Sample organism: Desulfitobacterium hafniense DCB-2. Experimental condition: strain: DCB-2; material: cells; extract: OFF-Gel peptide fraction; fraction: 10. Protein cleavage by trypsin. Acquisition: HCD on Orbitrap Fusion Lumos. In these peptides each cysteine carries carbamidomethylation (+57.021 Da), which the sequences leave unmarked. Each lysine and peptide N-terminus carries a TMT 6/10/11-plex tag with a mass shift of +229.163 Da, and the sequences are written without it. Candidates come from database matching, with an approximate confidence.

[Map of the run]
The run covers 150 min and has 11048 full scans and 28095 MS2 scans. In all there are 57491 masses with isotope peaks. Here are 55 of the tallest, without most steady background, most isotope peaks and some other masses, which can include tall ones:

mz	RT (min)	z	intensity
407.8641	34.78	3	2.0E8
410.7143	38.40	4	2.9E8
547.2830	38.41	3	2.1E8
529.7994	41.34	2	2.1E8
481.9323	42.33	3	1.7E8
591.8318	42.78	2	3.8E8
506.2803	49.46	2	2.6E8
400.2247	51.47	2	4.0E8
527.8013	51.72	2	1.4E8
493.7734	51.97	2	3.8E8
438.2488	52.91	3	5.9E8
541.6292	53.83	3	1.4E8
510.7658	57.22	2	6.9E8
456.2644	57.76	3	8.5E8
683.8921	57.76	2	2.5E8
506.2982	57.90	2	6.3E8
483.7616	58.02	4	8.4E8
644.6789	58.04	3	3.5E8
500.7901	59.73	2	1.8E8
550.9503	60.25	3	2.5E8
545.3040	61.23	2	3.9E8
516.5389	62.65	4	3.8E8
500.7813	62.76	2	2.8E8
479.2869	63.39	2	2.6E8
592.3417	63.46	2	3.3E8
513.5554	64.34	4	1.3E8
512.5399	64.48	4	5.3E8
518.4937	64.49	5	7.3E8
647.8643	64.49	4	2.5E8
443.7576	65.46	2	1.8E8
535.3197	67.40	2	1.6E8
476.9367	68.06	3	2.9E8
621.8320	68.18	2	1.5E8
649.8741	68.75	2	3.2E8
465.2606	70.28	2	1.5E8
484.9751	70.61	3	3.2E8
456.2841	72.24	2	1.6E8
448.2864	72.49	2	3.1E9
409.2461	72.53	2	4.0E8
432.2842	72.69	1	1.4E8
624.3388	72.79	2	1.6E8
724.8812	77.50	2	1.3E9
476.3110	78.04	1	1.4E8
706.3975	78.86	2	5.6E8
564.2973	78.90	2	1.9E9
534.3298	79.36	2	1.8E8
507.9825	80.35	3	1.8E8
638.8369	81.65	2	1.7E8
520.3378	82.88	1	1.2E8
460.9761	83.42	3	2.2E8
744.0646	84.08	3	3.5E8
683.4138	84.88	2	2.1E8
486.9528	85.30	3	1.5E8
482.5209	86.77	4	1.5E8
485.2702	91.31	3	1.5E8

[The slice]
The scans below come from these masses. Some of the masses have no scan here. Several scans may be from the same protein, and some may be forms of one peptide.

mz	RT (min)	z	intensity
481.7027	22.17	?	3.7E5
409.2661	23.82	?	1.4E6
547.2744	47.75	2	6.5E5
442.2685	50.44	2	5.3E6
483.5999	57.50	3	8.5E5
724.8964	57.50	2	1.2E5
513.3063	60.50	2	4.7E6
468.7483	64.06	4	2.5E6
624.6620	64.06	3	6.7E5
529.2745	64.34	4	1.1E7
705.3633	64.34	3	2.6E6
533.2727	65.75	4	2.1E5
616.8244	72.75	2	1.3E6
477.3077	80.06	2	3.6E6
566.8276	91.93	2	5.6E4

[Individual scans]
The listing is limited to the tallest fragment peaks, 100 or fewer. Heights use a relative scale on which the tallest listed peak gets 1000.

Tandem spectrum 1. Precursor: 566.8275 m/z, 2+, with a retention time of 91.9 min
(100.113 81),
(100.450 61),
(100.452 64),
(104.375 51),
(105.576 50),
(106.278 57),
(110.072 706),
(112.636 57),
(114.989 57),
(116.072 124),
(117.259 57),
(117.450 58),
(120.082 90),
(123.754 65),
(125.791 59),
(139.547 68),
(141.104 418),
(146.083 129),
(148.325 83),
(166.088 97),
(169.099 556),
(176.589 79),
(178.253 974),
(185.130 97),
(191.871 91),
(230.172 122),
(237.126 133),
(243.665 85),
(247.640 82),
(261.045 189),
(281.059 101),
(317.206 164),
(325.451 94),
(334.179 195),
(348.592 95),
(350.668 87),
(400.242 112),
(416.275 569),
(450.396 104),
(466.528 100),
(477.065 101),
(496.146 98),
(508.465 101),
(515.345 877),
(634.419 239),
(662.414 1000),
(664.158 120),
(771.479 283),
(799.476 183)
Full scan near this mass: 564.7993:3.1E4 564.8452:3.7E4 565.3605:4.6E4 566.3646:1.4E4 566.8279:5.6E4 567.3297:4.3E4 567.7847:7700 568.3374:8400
Call: SVVFHPAF (firm)
Protein: Xylose isomerase domain protein TIM barrel (Dhaf_3723, B8FRH9)
Fragment annotation:
y1 166.088
y2 237.126
y3 334.179
b1 317.206
b2 416.275
b3 515.345
b4 662.414
b5 799.476
b5++ 400.242
a4 634.419
a5 771.479
internal PA-CO 141.104
internal PA 169.099
immonium H 110.072
immonium F 120.082
intact tag 230.172

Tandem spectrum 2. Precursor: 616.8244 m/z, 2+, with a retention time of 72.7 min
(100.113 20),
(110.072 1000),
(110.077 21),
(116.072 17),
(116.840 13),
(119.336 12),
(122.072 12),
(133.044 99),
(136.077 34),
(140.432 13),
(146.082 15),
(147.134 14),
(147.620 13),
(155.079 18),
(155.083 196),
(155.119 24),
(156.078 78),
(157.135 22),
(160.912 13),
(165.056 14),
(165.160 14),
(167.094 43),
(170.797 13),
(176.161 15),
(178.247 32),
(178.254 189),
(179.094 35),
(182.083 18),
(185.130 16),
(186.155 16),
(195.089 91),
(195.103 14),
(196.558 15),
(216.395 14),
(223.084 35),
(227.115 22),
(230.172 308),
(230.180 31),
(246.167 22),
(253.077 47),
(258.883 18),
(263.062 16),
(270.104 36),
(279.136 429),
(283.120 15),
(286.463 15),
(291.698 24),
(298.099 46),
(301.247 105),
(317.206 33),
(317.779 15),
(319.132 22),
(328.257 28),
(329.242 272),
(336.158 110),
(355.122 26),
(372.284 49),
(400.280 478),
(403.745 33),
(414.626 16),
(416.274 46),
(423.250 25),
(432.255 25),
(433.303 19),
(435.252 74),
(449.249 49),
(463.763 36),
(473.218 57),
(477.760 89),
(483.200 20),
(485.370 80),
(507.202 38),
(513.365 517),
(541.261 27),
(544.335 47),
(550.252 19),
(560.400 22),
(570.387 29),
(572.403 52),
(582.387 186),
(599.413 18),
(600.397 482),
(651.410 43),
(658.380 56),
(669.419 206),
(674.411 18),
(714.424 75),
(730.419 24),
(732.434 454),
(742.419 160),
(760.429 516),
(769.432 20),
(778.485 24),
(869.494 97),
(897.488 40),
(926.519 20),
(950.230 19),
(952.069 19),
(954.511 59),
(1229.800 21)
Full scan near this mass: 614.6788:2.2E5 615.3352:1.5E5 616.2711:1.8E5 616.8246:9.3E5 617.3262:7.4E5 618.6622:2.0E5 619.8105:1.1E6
Call: VALSCHGPY (firm)
Protein: Xylose isomerase domain protein TIM barrel (Dhaf_3723, B8FRH9)
Fragment annotation:
y1 182.083
y2 279.136
y3 336.158
y4 473.218
b1 329.242
b2 400.280
b3 513.365
b4 600.397
b5 760.429
b6 897.488
b6++ 449.249
b7 954.511
b7++ 477.760
b4-H2O 582.387
b5-H2O 742.419
a1 301.247
a2 372.284
a3 485.370
a4 572.403
a5 732.434
a6 869.494
a7 926.519
internal GP 155.083
internal AL-CO 157.135
internal HG-CO 167.094
internal AL 185.130
internal HG 195.089
internal CH-CO 270.104
internal CH 298.099
internal CHG 355.122
immonium H 110.072
immonium C(cam) 133.044
immonium Y 136.077
intact tag 230.172

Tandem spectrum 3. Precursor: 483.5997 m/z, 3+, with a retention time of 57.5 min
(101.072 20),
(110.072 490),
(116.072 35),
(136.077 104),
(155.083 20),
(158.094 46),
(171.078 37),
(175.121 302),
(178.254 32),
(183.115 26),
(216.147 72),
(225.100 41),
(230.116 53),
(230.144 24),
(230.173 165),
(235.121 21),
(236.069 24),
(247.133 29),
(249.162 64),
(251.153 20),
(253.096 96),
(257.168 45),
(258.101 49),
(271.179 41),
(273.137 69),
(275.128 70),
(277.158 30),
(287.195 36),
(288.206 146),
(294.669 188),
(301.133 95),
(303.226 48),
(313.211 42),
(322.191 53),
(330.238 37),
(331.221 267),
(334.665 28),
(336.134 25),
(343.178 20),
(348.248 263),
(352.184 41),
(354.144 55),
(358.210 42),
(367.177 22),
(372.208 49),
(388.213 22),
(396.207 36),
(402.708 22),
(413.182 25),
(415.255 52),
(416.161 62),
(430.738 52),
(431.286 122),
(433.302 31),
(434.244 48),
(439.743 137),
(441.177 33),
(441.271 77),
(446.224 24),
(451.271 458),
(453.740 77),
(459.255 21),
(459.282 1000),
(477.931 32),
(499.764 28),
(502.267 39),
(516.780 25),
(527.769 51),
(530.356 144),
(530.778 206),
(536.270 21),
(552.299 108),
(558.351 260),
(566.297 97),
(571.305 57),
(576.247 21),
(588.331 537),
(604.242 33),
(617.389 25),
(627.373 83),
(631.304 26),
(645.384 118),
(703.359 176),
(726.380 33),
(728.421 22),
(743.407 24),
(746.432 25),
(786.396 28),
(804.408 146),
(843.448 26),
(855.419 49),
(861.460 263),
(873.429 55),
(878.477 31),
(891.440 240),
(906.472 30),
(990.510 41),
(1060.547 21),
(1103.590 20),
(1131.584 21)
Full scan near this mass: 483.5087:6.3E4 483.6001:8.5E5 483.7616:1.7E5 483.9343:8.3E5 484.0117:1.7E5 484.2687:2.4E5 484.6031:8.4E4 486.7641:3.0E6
Call: TQVSTDHYLR (firm)
Protein: Dockerin type 1 (Dhaf_2307, B8FTA4)
Fragment annotation:
y1 175.121
y2 288.206
y3 451.271
y4 588.331
y4++ 294.669
y5 703.359
y5++ 352.184
y6 804.408
y6++ 402.708
y7 891.440
y7++ 446.224
y8 990.510
b1 331.221
b2 459.282
b3 558.351
b4 645.384
b5 746.432
b6 861.460
b7++ 499.764
y1-NH3 158.094
y2-NH3 271.179
y3-NH3 434.244
y4-NH3 571.305
y5-H2O++ 343.178
y6-H2O 786.396
y7-H2O 873.429
b2-H2O 441.271
b4-H2O 627.373
b5-H2O 728.421
b6-H2O 843.448
a1 303.226
a2 431.286
a3 530.356
a4 617.389
internal DH-CO 225.100
internal YL-CO 249.162
internal DH 253.096
internal HY-CO 273.137
internal YL 277.158
internal HY 301.133
internal TDH-H2O 336.134
internal TDH 354.144
internal DHY 416.161
internal STDH 441.177
immonium Q 101.072
immonium H 110.072
immonium Y 136.077
intact tag 230.173

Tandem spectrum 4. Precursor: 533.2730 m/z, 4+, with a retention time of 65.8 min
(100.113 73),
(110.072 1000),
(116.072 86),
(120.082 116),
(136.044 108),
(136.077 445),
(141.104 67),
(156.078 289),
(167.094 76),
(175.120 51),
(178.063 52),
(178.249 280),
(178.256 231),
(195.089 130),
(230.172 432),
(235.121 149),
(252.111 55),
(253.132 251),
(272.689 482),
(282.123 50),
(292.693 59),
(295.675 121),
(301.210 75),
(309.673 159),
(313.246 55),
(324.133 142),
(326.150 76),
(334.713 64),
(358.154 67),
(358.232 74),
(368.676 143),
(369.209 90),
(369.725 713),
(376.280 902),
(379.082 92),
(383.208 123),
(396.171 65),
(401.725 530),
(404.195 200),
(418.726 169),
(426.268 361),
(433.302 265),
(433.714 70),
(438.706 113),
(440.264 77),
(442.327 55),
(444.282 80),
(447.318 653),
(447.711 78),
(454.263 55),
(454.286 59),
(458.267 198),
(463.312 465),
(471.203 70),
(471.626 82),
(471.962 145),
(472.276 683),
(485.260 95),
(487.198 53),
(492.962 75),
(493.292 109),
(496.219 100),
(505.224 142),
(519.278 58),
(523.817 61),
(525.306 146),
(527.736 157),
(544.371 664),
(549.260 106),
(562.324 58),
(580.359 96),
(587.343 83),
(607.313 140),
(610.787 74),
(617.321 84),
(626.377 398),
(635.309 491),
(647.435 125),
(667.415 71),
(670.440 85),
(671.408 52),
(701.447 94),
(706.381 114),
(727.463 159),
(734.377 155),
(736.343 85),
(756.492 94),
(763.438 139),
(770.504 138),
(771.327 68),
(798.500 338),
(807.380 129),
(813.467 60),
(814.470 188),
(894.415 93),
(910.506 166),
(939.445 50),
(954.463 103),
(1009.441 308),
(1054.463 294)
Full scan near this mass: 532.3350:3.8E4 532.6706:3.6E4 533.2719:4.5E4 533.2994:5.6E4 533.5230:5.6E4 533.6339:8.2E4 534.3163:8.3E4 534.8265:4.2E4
Call: AGNM(diox)VYGHEFHYSK (good)
Protein: Cobyrinate a,c-diamide synthase (cbiA, Q24Q43)
Fragment annotation:
y1 376.280
y2 463.312
y3 626.377
y4 763.438
y5 910.506
y8++ 617.321
b1 301.210
b2 358.232
b3 472.276
b4 635.309
b5 734.377
b7 954.463
b9++ 610.787
b3-H2O 454.263
a3 444.282
a4 607.313
a5 706.381
internal GHE 324.133
internal YGH 358.154
internal GHEF 471.203
internal YGHE 487.198
immonium H 110.072
immonium F 120.082
immonium Y 136.077
intact tag 230.172

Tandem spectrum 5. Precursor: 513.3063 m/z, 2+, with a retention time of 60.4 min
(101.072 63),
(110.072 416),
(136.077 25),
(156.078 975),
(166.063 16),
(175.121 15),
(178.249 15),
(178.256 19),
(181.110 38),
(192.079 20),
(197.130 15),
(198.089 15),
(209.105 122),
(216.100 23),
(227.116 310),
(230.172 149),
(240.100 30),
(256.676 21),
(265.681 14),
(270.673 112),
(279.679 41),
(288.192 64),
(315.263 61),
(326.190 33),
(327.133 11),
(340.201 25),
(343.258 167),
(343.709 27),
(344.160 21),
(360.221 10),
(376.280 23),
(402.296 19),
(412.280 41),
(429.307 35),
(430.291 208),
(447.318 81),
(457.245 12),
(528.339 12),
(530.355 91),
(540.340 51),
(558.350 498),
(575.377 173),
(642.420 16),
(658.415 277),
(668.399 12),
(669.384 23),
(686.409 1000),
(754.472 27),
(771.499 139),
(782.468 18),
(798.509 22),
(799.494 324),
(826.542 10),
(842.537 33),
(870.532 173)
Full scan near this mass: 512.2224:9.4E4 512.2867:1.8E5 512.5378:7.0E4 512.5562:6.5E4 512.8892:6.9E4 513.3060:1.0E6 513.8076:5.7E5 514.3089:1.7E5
Call: LSQQIAH (firm)
Protein: Serine/threonine protein kinase (Dhaf_2036, B8FRF8)
Fragment annotation:
y1 156.078
y2 227.116
y3 340.201
b1 343.258
b2 430.291
b3 558.350
b4 686.409
b5 799.494
b6 870.532
y2-H2O 209.105
b2-H2O 412.280
b3-H2O 540.340
b4-H2O 668.399
b4-NH3 669.384
b5-NH3 782.468
a1 315.263
a2 402.296
a3 530.355
a4 658.415
a5 771.499
a6 842.537
internal SQ-H2O 198.089
internal SQ 216.100
internal SQQ 344.160
internal SQQI 457.245
immonium Q 101.072
immonium H 110.072
intact tag 230.172

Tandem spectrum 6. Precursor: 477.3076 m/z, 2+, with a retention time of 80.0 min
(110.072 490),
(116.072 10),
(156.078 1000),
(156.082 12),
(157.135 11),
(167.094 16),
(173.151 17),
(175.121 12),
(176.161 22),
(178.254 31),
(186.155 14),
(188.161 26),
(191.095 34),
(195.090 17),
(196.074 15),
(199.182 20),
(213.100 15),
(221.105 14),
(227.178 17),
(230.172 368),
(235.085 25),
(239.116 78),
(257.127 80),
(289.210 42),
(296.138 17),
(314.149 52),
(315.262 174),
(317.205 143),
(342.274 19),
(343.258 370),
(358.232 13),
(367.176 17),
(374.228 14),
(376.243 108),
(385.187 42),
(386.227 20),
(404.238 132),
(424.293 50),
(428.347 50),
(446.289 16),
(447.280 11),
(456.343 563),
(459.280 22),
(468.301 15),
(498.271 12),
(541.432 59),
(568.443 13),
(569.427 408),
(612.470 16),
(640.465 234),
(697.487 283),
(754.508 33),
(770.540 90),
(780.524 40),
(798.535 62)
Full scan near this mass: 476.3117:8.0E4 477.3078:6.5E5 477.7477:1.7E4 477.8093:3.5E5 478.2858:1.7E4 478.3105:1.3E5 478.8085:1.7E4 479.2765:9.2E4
Call: ILIAGTH (firm)
Protein: Cobyrinate a,c-diamide synthase (cbiA, Q24Q43)
Fragment annotation:
y1 156.078
y2 257.127
y3 314.149
y4 385.187
y5 498.271
b1 343.258
b2 456.343
b3 569.427
b4 640.465
b5 697.487
b6 798.535
y2-H2O 239.116
y3-H2O 296.138
y4-H2O 367.176
b6-H2O 780.524
a1 315.262
a2 428.347
a3 541.432
a4 612.470
a6 770.540
parent-H2O++ 468.301
internal LI-CO 199.182
internal LI 227.178
immonium H 110.072
intact tag 230.172

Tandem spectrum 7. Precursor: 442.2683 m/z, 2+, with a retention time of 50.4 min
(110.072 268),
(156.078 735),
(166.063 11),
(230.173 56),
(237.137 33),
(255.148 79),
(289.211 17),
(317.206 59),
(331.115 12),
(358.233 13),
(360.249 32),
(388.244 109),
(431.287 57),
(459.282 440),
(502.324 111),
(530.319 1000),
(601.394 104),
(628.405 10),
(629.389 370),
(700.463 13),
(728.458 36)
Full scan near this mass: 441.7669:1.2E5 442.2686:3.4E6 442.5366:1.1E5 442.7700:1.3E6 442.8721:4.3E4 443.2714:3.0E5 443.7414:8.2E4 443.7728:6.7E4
Call: SAAAVVH (firm)
Protein: Cobyrinate a,c-diamide synthase (cbiA, Q24Q43)
Fragment annotation:
y1 156.078
y2 255.148
b1 317.206
b2 388.244
b3 459.282
b4 530.319
b5 629.389
b6 728.458
y2-H2O 237.137
a1 289.211
a2 360.249
a3 431.287
a4 502.324
a5 601.394
a6 700.463
immonium H 110.072
intact tag 230.173

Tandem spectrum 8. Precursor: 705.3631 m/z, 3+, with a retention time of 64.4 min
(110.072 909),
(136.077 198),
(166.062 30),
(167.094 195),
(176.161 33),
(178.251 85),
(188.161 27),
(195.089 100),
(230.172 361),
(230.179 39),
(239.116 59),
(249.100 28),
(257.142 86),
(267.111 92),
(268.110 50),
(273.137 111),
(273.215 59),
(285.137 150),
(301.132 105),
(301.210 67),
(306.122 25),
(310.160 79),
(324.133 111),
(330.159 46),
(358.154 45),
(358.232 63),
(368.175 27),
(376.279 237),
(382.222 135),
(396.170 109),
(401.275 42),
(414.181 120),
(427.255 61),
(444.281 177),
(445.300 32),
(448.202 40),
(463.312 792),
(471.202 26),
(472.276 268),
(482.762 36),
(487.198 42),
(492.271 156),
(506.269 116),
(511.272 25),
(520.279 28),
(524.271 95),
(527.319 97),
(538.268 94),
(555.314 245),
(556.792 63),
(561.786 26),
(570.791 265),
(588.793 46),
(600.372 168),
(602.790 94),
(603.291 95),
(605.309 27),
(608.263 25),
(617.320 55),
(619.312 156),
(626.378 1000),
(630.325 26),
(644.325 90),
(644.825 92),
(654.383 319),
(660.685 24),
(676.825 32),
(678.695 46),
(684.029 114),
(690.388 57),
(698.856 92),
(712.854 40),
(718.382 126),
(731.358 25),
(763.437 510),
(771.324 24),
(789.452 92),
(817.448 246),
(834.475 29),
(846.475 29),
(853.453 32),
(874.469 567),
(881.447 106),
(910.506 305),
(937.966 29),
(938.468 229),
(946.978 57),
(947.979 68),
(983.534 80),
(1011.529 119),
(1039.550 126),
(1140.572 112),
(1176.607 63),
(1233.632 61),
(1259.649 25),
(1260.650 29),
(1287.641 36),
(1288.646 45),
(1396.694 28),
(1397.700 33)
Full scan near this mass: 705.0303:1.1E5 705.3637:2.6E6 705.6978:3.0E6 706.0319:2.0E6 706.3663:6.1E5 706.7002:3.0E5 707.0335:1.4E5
Against scan 4, the neutral mass is about 16.00 Da lighter. The peaks in common include scan 4's b2, b3, y1, y2, y3, y4, y5 and y8++. Shifted by that mass, divided by the ion's charge: scan 4's b4 to 619.312, b5 to 718.382, b7 to 938.468, b9++ to 602.790.
Call: AGNM(ox)VYGHEFHYSK (firm)
Protein: Cobyrinate a,c-diamide synthase (cbiA, Q24Q43)
Fragment annotation:
y1 376.279
y2 463.312
y3 626.378
y4 763.437
y4++ 382.222
y5 910.506
y6 1039.550
y6++ 520.279
y7 1176.607
y8 1233.632
y8++ 617.320
y9 1396.694
y9++ 698.856
b1 301.210
b2 358.232
b3 472.276
b4 619.312
b5 718.382
b6 881.447
b7 938.468
b8++ 538.268
b9++ 602.790
y2-H2O 445.300
y6-H2O++ 511.272
b4-CH4SO 555.314
b5-CH4SO 654.383
b6-CH4SO 817.448
b7-CH4SO 874.469
b8-CH4SO 1011.529
b9-CH4SO 1140.572
b10-CH4SO 1287.641
a1 273.215
a3 444.281
a5 690.388
a6 853.453
parent-CH4SO+++ 684.029
internal GH-CO 167.094
internal GH 195.089
internal HE-CO 239.116
internal HE-H2O 249.100
internal FH-CO 257.142
internal HE 267.111
internal HY-CO 273.137
internal FH 285.137
internal HY 301.132
internal GHE-H2O 306.122
internal GHE 324.133
internal YGH 358.154
internal HEF-H2O 396.170
internal HEF 414.181
internal FHY 448.202
internal GHEF 471.202
internal YGHE 487.198
immonium H 110.072
immonium Y 136.077
intact tag 230.172
b9++ M+1 603.291
b10-CH4SO M+1 1288.646
y9 M+1 1397.700

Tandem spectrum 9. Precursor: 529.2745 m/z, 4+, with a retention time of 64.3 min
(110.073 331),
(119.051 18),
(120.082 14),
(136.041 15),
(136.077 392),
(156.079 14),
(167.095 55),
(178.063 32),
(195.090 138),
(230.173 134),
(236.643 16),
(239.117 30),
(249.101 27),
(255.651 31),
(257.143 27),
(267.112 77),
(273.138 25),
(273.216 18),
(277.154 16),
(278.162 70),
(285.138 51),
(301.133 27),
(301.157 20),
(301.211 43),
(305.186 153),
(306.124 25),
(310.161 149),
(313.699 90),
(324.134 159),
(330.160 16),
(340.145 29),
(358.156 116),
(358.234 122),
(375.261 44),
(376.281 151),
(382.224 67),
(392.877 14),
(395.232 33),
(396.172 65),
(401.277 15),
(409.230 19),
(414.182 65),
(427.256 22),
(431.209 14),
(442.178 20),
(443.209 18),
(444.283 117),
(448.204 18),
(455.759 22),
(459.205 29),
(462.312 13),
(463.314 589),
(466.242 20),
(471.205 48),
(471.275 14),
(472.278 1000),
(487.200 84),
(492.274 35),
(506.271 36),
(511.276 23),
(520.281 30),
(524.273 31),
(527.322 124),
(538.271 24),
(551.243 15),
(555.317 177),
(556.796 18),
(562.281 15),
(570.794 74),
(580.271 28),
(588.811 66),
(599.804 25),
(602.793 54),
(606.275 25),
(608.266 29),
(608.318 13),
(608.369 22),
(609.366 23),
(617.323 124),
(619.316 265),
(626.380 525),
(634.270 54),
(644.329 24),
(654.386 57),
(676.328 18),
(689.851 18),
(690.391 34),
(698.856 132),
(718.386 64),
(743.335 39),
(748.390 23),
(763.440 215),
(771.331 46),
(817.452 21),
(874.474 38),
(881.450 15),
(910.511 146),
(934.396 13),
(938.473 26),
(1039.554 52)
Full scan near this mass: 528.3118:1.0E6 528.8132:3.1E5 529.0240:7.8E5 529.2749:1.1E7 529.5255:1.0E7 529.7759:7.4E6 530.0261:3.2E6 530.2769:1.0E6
Same neutral mass as scan 8, at another charge and at about the same time. The peaks in common include scan 8's y3, y4, y4++, y5, y6, y6++, y8++ and y9++.
Call: AGNM(ox)VYGHEFHYSK (firm)
Protein: Cobyrinate a,c-diamide synthase (cbiA, Q24Q43)
Fragment annotation:
y1 376.281
y2 463.314
y3 626.380
y4 763.440
y4++ 382.224
y5 910.511
y5++ 455.759
y6 1039.554
y6++ 520.281
y7++ 588.811
y7+++ 392.877
y8++ 617.323
y9++ 698.856
y9+++ 466.242
y10++ 748.390
b1 301.211
b2 358.234
b3 472.278
b4 619.316
b5 718.386
b6 881.450
b7 938.473
b8++ 538.271
b9++ 602.793
b10++ 676.328
b13+++ 580.271
y3-H2O 608.369
y6-H2O++ 511.276
y8-H2O++ 608.318
y9-H2O++ 689.851
b4-CH4SO 555.317
b5-CH4SO 654.386
b6-CH4SO 817.452
b7-CH4SO 874.474
a1 273.216
a3 444.283
a5 690.391
internal GH-CO 167.095
internal GH 195.090
internal HE-CO 239.117
internal HE-H2O 249.101
internal FH-CO 257.143
internal HE 267.112
internal HY-CO 273.138
internal FH 285.138
internal HY 301.133
internal GHE-H2O 306.124
internal GHE 324.134
internal YGH 358.156
internal HEF-H2O 396.172
internal HEF 414.182
internal FHY 448.204
internal GHEF 471.205
internal YGHE 487.200
internal HEFH 551.243
immonium H 110.073
immonium F 120.082
immonium Y 136.077
intact tag 230.173

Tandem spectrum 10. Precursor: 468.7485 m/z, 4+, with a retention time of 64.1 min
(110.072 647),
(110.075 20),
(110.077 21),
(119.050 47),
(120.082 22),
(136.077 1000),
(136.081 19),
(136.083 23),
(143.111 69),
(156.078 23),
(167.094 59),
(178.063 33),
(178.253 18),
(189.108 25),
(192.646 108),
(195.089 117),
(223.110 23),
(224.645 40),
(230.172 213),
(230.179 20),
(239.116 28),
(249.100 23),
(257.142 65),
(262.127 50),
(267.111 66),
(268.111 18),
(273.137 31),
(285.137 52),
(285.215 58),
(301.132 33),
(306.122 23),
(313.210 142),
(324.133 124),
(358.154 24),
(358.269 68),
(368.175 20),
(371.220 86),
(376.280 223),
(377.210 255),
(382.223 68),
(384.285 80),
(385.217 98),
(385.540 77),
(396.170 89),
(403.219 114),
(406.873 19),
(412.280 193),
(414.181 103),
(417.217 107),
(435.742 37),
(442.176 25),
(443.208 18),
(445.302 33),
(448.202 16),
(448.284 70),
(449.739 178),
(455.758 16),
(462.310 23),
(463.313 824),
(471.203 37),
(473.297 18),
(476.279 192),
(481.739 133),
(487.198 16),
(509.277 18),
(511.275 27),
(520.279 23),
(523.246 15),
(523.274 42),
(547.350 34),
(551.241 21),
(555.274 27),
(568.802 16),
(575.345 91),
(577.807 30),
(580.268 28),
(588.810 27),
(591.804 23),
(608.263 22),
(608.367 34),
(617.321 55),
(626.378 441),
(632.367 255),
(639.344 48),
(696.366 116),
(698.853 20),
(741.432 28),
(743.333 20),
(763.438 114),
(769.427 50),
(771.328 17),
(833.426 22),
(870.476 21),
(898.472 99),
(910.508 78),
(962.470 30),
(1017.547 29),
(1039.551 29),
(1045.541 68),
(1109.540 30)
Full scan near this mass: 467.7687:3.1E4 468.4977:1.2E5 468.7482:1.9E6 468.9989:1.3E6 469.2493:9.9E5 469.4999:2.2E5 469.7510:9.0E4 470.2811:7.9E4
Compared with scan 8, this peptide measures about 242.10 Da lighter. Recurring here: that scan's y3, y4, y4++, y5, y6, y6++, y8++ and y9++. Shifted by that mass, divided by the ion's charge: that scan's b4 to 377.210 (b1 here), b5 to 476.279 (b2 here), b6 to 639.344 (b3 here), b7 to 696.366 (b4 here), b8++ to 417.217 (b5++ here).
Call: M(ox)VYGHEFHYSK (firm)
Protein: Cobyrinate a,c-diamide synthase (cbiA, Q24Q43)
Fragment annotation:
y1 376.280
y2 463.313
y3 626.378
y4 763.438
y4++ 382.223
y5 910.508
y5++ 455.758
y6 1039.551
y6++ 520.279
y7++ 588.810
y8++ 617.321
y9++ 698.853
b1 377.210
b2 476.279
b3 639.344
b4 696.366
b5 833.426
b5++ 417.217
b6 962.470
b6++ 481.739
b7 1109.540
b7++ 555.274
y1-H2O 358.269
y2-H2O 445.302
y3-H2O 608.367
y6-H2O++ 511.275
b2-CH4SO 412.280
b3-CH4SO 575.345
b4-CH4SO 632.367
b5-CH4SO 769.427
b6-CH4SO 898.472
b7-CH4SO 1045.541
a2 448.284
internal GH-CO 167.094
internal GH 195.089
internal HE-CO 239.116
internal HE-H2O 249.100
internal FH-CO 257.142
internal HE 267.111
internal HY-CO 273.137
internal FH 285.137
internal HY 301.132
internal GHE-H2O 306.122
internal GHE 324.133
internal YGH 358.154
internal HEF-H2O 396.170
internal HEF 414.181
internal FHY 448.202
internal GHEF 471.203
internal YGHE 487.198
internal HEFH 551.241
immonium H 110.072
immonium F 120.082
immonium Y 136.077
intact tag 230.172

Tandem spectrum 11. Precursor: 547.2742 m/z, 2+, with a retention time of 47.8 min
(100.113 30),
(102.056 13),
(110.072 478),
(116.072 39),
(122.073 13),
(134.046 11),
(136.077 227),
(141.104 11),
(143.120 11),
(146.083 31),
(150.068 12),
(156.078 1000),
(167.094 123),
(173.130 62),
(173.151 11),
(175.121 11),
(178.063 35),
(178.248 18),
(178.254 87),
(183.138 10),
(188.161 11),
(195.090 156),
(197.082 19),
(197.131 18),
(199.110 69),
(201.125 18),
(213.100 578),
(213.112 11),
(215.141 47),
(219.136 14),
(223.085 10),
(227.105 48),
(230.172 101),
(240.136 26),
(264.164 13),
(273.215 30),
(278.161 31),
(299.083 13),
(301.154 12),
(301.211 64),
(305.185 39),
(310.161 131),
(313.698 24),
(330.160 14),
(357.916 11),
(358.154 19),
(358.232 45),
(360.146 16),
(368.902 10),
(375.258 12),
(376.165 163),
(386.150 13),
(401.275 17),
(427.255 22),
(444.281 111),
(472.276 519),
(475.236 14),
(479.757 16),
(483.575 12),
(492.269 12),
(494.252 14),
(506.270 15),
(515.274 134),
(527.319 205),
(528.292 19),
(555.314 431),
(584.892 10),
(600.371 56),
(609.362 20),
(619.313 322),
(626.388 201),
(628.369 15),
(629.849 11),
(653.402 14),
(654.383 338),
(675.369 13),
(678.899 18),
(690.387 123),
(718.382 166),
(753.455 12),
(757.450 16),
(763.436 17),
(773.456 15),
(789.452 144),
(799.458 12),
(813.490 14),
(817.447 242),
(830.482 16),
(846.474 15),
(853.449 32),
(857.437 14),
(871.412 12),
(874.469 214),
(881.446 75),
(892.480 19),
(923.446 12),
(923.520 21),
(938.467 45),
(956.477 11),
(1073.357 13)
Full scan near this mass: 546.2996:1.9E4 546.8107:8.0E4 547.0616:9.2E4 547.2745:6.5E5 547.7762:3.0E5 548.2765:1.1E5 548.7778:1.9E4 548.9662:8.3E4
Compared with scan 8, this peptide measures about 1020.53 Da lighter. Recurring here: that scan's b1, b2, b3, b4, b5, b6 and b7. Moved by the same mass: scan 8's y7 to 156.078 (y1 here), y8 to 213.100 (y2 here), y9 to 376.165 (y3 here).
Call: AGNM(ox)VYGH (firm)
Protein: Cobyrinate a,c-diamide synthase (cbiA, Q24Q43)
Fragment annotation:
y1 156.078
y2 213.100
y3 376.165
y4 475.236
b1 301.211
b2 358.232
b3 472.276
b4 619.313
b5 718.382
b6 881.446
b7 938.467
y2-H2O 195.090
y3-H2O 358.154
y6-NH3++ 360.146
b4-CH4SO 555.314
b5-CH4SO 654.383
b6-CH4SO 817.447
b7-CH4SO 874.469
a1 273.215
a3 444.281
a5 690.387
a6 853.449
parent-CH4SO++ 515.274
immonium H 110.072
immonium Y 136.077
intact tag 230.172

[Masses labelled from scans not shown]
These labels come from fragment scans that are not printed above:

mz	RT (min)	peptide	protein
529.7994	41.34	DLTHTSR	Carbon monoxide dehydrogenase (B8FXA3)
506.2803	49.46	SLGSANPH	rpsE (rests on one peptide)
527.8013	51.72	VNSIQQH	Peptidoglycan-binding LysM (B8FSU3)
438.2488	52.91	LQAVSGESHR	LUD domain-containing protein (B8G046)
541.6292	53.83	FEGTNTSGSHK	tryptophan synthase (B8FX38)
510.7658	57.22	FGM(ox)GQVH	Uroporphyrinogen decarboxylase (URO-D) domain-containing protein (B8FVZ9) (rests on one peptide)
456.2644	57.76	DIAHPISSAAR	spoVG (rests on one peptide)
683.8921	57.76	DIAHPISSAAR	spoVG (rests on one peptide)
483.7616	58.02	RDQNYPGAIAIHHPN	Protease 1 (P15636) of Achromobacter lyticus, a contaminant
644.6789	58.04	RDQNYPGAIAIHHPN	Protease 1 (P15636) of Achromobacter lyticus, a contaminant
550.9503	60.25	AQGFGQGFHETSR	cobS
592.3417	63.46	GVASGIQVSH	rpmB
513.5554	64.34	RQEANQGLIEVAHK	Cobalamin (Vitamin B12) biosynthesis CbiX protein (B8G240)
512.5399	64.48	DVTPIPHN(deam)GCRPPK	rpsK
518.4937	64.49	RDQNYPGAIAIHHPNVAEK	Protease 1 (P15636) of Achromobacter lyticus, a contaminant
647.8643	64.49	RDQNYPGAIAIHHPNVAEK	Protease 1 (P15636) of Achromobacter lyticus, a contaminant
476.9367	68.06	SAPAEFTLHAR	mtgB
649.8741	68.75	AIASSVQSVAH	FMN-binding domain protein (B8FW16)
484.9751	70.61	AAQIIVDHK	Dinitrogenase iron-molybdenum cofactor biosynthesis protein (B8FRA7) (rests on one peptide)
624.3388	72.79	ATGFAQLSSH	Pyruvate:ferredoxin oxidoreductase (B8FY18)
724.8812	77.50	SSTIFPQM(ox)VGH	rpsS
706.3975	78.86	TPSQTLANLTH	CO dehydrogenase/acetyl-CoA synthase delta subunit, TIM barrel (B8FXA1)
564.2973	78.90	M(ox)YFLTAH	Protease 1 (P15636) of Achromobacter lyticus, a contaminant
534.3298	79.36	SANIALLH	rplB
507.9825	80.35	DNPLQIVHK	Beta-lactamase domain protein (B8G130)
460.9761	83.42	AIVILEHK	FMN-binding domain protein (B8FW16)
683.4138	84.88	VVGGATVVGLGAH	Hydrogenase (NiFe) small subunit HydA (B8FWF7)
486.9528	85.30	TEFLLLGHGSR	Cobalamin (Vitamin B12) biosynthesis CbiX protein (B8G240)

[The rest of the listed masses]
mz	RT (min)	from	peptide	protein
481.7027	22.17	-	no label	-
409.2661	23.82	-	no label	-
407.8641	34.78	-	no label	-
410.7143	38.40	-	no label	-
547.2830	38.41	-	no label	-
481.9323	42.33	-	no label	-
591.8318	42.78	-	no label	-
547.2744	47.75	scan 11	AGNM(ox)VYGH	cbiA
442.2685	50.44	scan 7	SAAAVVH	cbiA
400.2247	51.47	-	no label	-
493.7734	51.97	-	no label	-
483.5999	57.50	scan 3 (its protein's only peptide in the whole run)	TQVSTDHYLR	Dockerin type 1 (B8FTA4) (rests on one peptide)
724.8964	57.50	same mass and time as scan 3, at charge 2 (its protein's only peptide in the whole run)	TQVSTDHYLR	Dockerin type 1 (B8FTA4) (rests on one peptide)
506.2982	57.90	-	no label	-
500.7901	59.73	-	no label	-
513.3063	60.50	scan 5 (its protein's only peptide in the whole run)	LSQQIAH	Serine/threonine protein kinase (B8FRF8) (rests on one peptide)
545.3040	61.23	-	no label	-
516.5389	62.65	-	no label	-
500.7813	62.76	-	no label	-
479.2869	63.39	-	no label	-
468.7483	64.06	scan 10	M(ox)VYGHEFHYSK	cbiA
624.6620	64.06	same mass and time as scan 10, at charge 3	M(ox)VYGHEFHYSK	cbiA
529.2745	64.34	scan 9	AGNM(ox)VYGHEFHYSK	cbiA
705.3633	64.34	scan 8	AGNM(ox)VYGHEFHYSK	cbiA
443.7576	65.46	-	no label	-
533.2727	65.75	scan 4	AGNM(diox)VYGHEFHYSK	cbiA
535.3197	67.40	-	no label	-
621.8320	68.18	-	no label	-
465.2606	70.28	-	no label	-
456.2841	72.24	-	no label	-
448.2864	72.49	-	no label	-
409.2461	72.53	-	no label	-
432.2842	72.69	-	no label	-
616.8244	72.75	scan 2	VALSCHGPY	Xylose isomerase domain protein TIM barrel (B8FRH9)
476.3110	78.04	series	probably an ethoxylated polymer, in a series with steps of C2H4O	-
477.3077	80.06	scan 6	ILIAGTH	cbiA
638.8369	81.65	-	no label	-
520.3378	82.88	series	probably an ethoxylated polymer, in a series with steps of C2H4O	-
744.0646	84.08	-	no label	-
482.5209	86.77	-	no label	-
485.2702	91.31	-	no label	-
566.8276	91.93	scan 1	SVVFHPAF	Xylose isomerase domain protein TIM barrel (B8FRH9)

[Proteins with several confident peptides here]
- Scans 1 and 2: 2 peptides of Xylose isomerase domain protein TIM barrel (Dhaf_3723, B8FRH9). These scans cover residues 61-69 and 102-109 of its 276 residues.
- Scans 4, 6, 7, 8, 9, 10 and 11: 5 peptides of Cobyrinate a,c-diamide synthase (cbiA, Q24Q43). These scans cover residues 12-18, 133-139 and 418-431 of its 491 residues.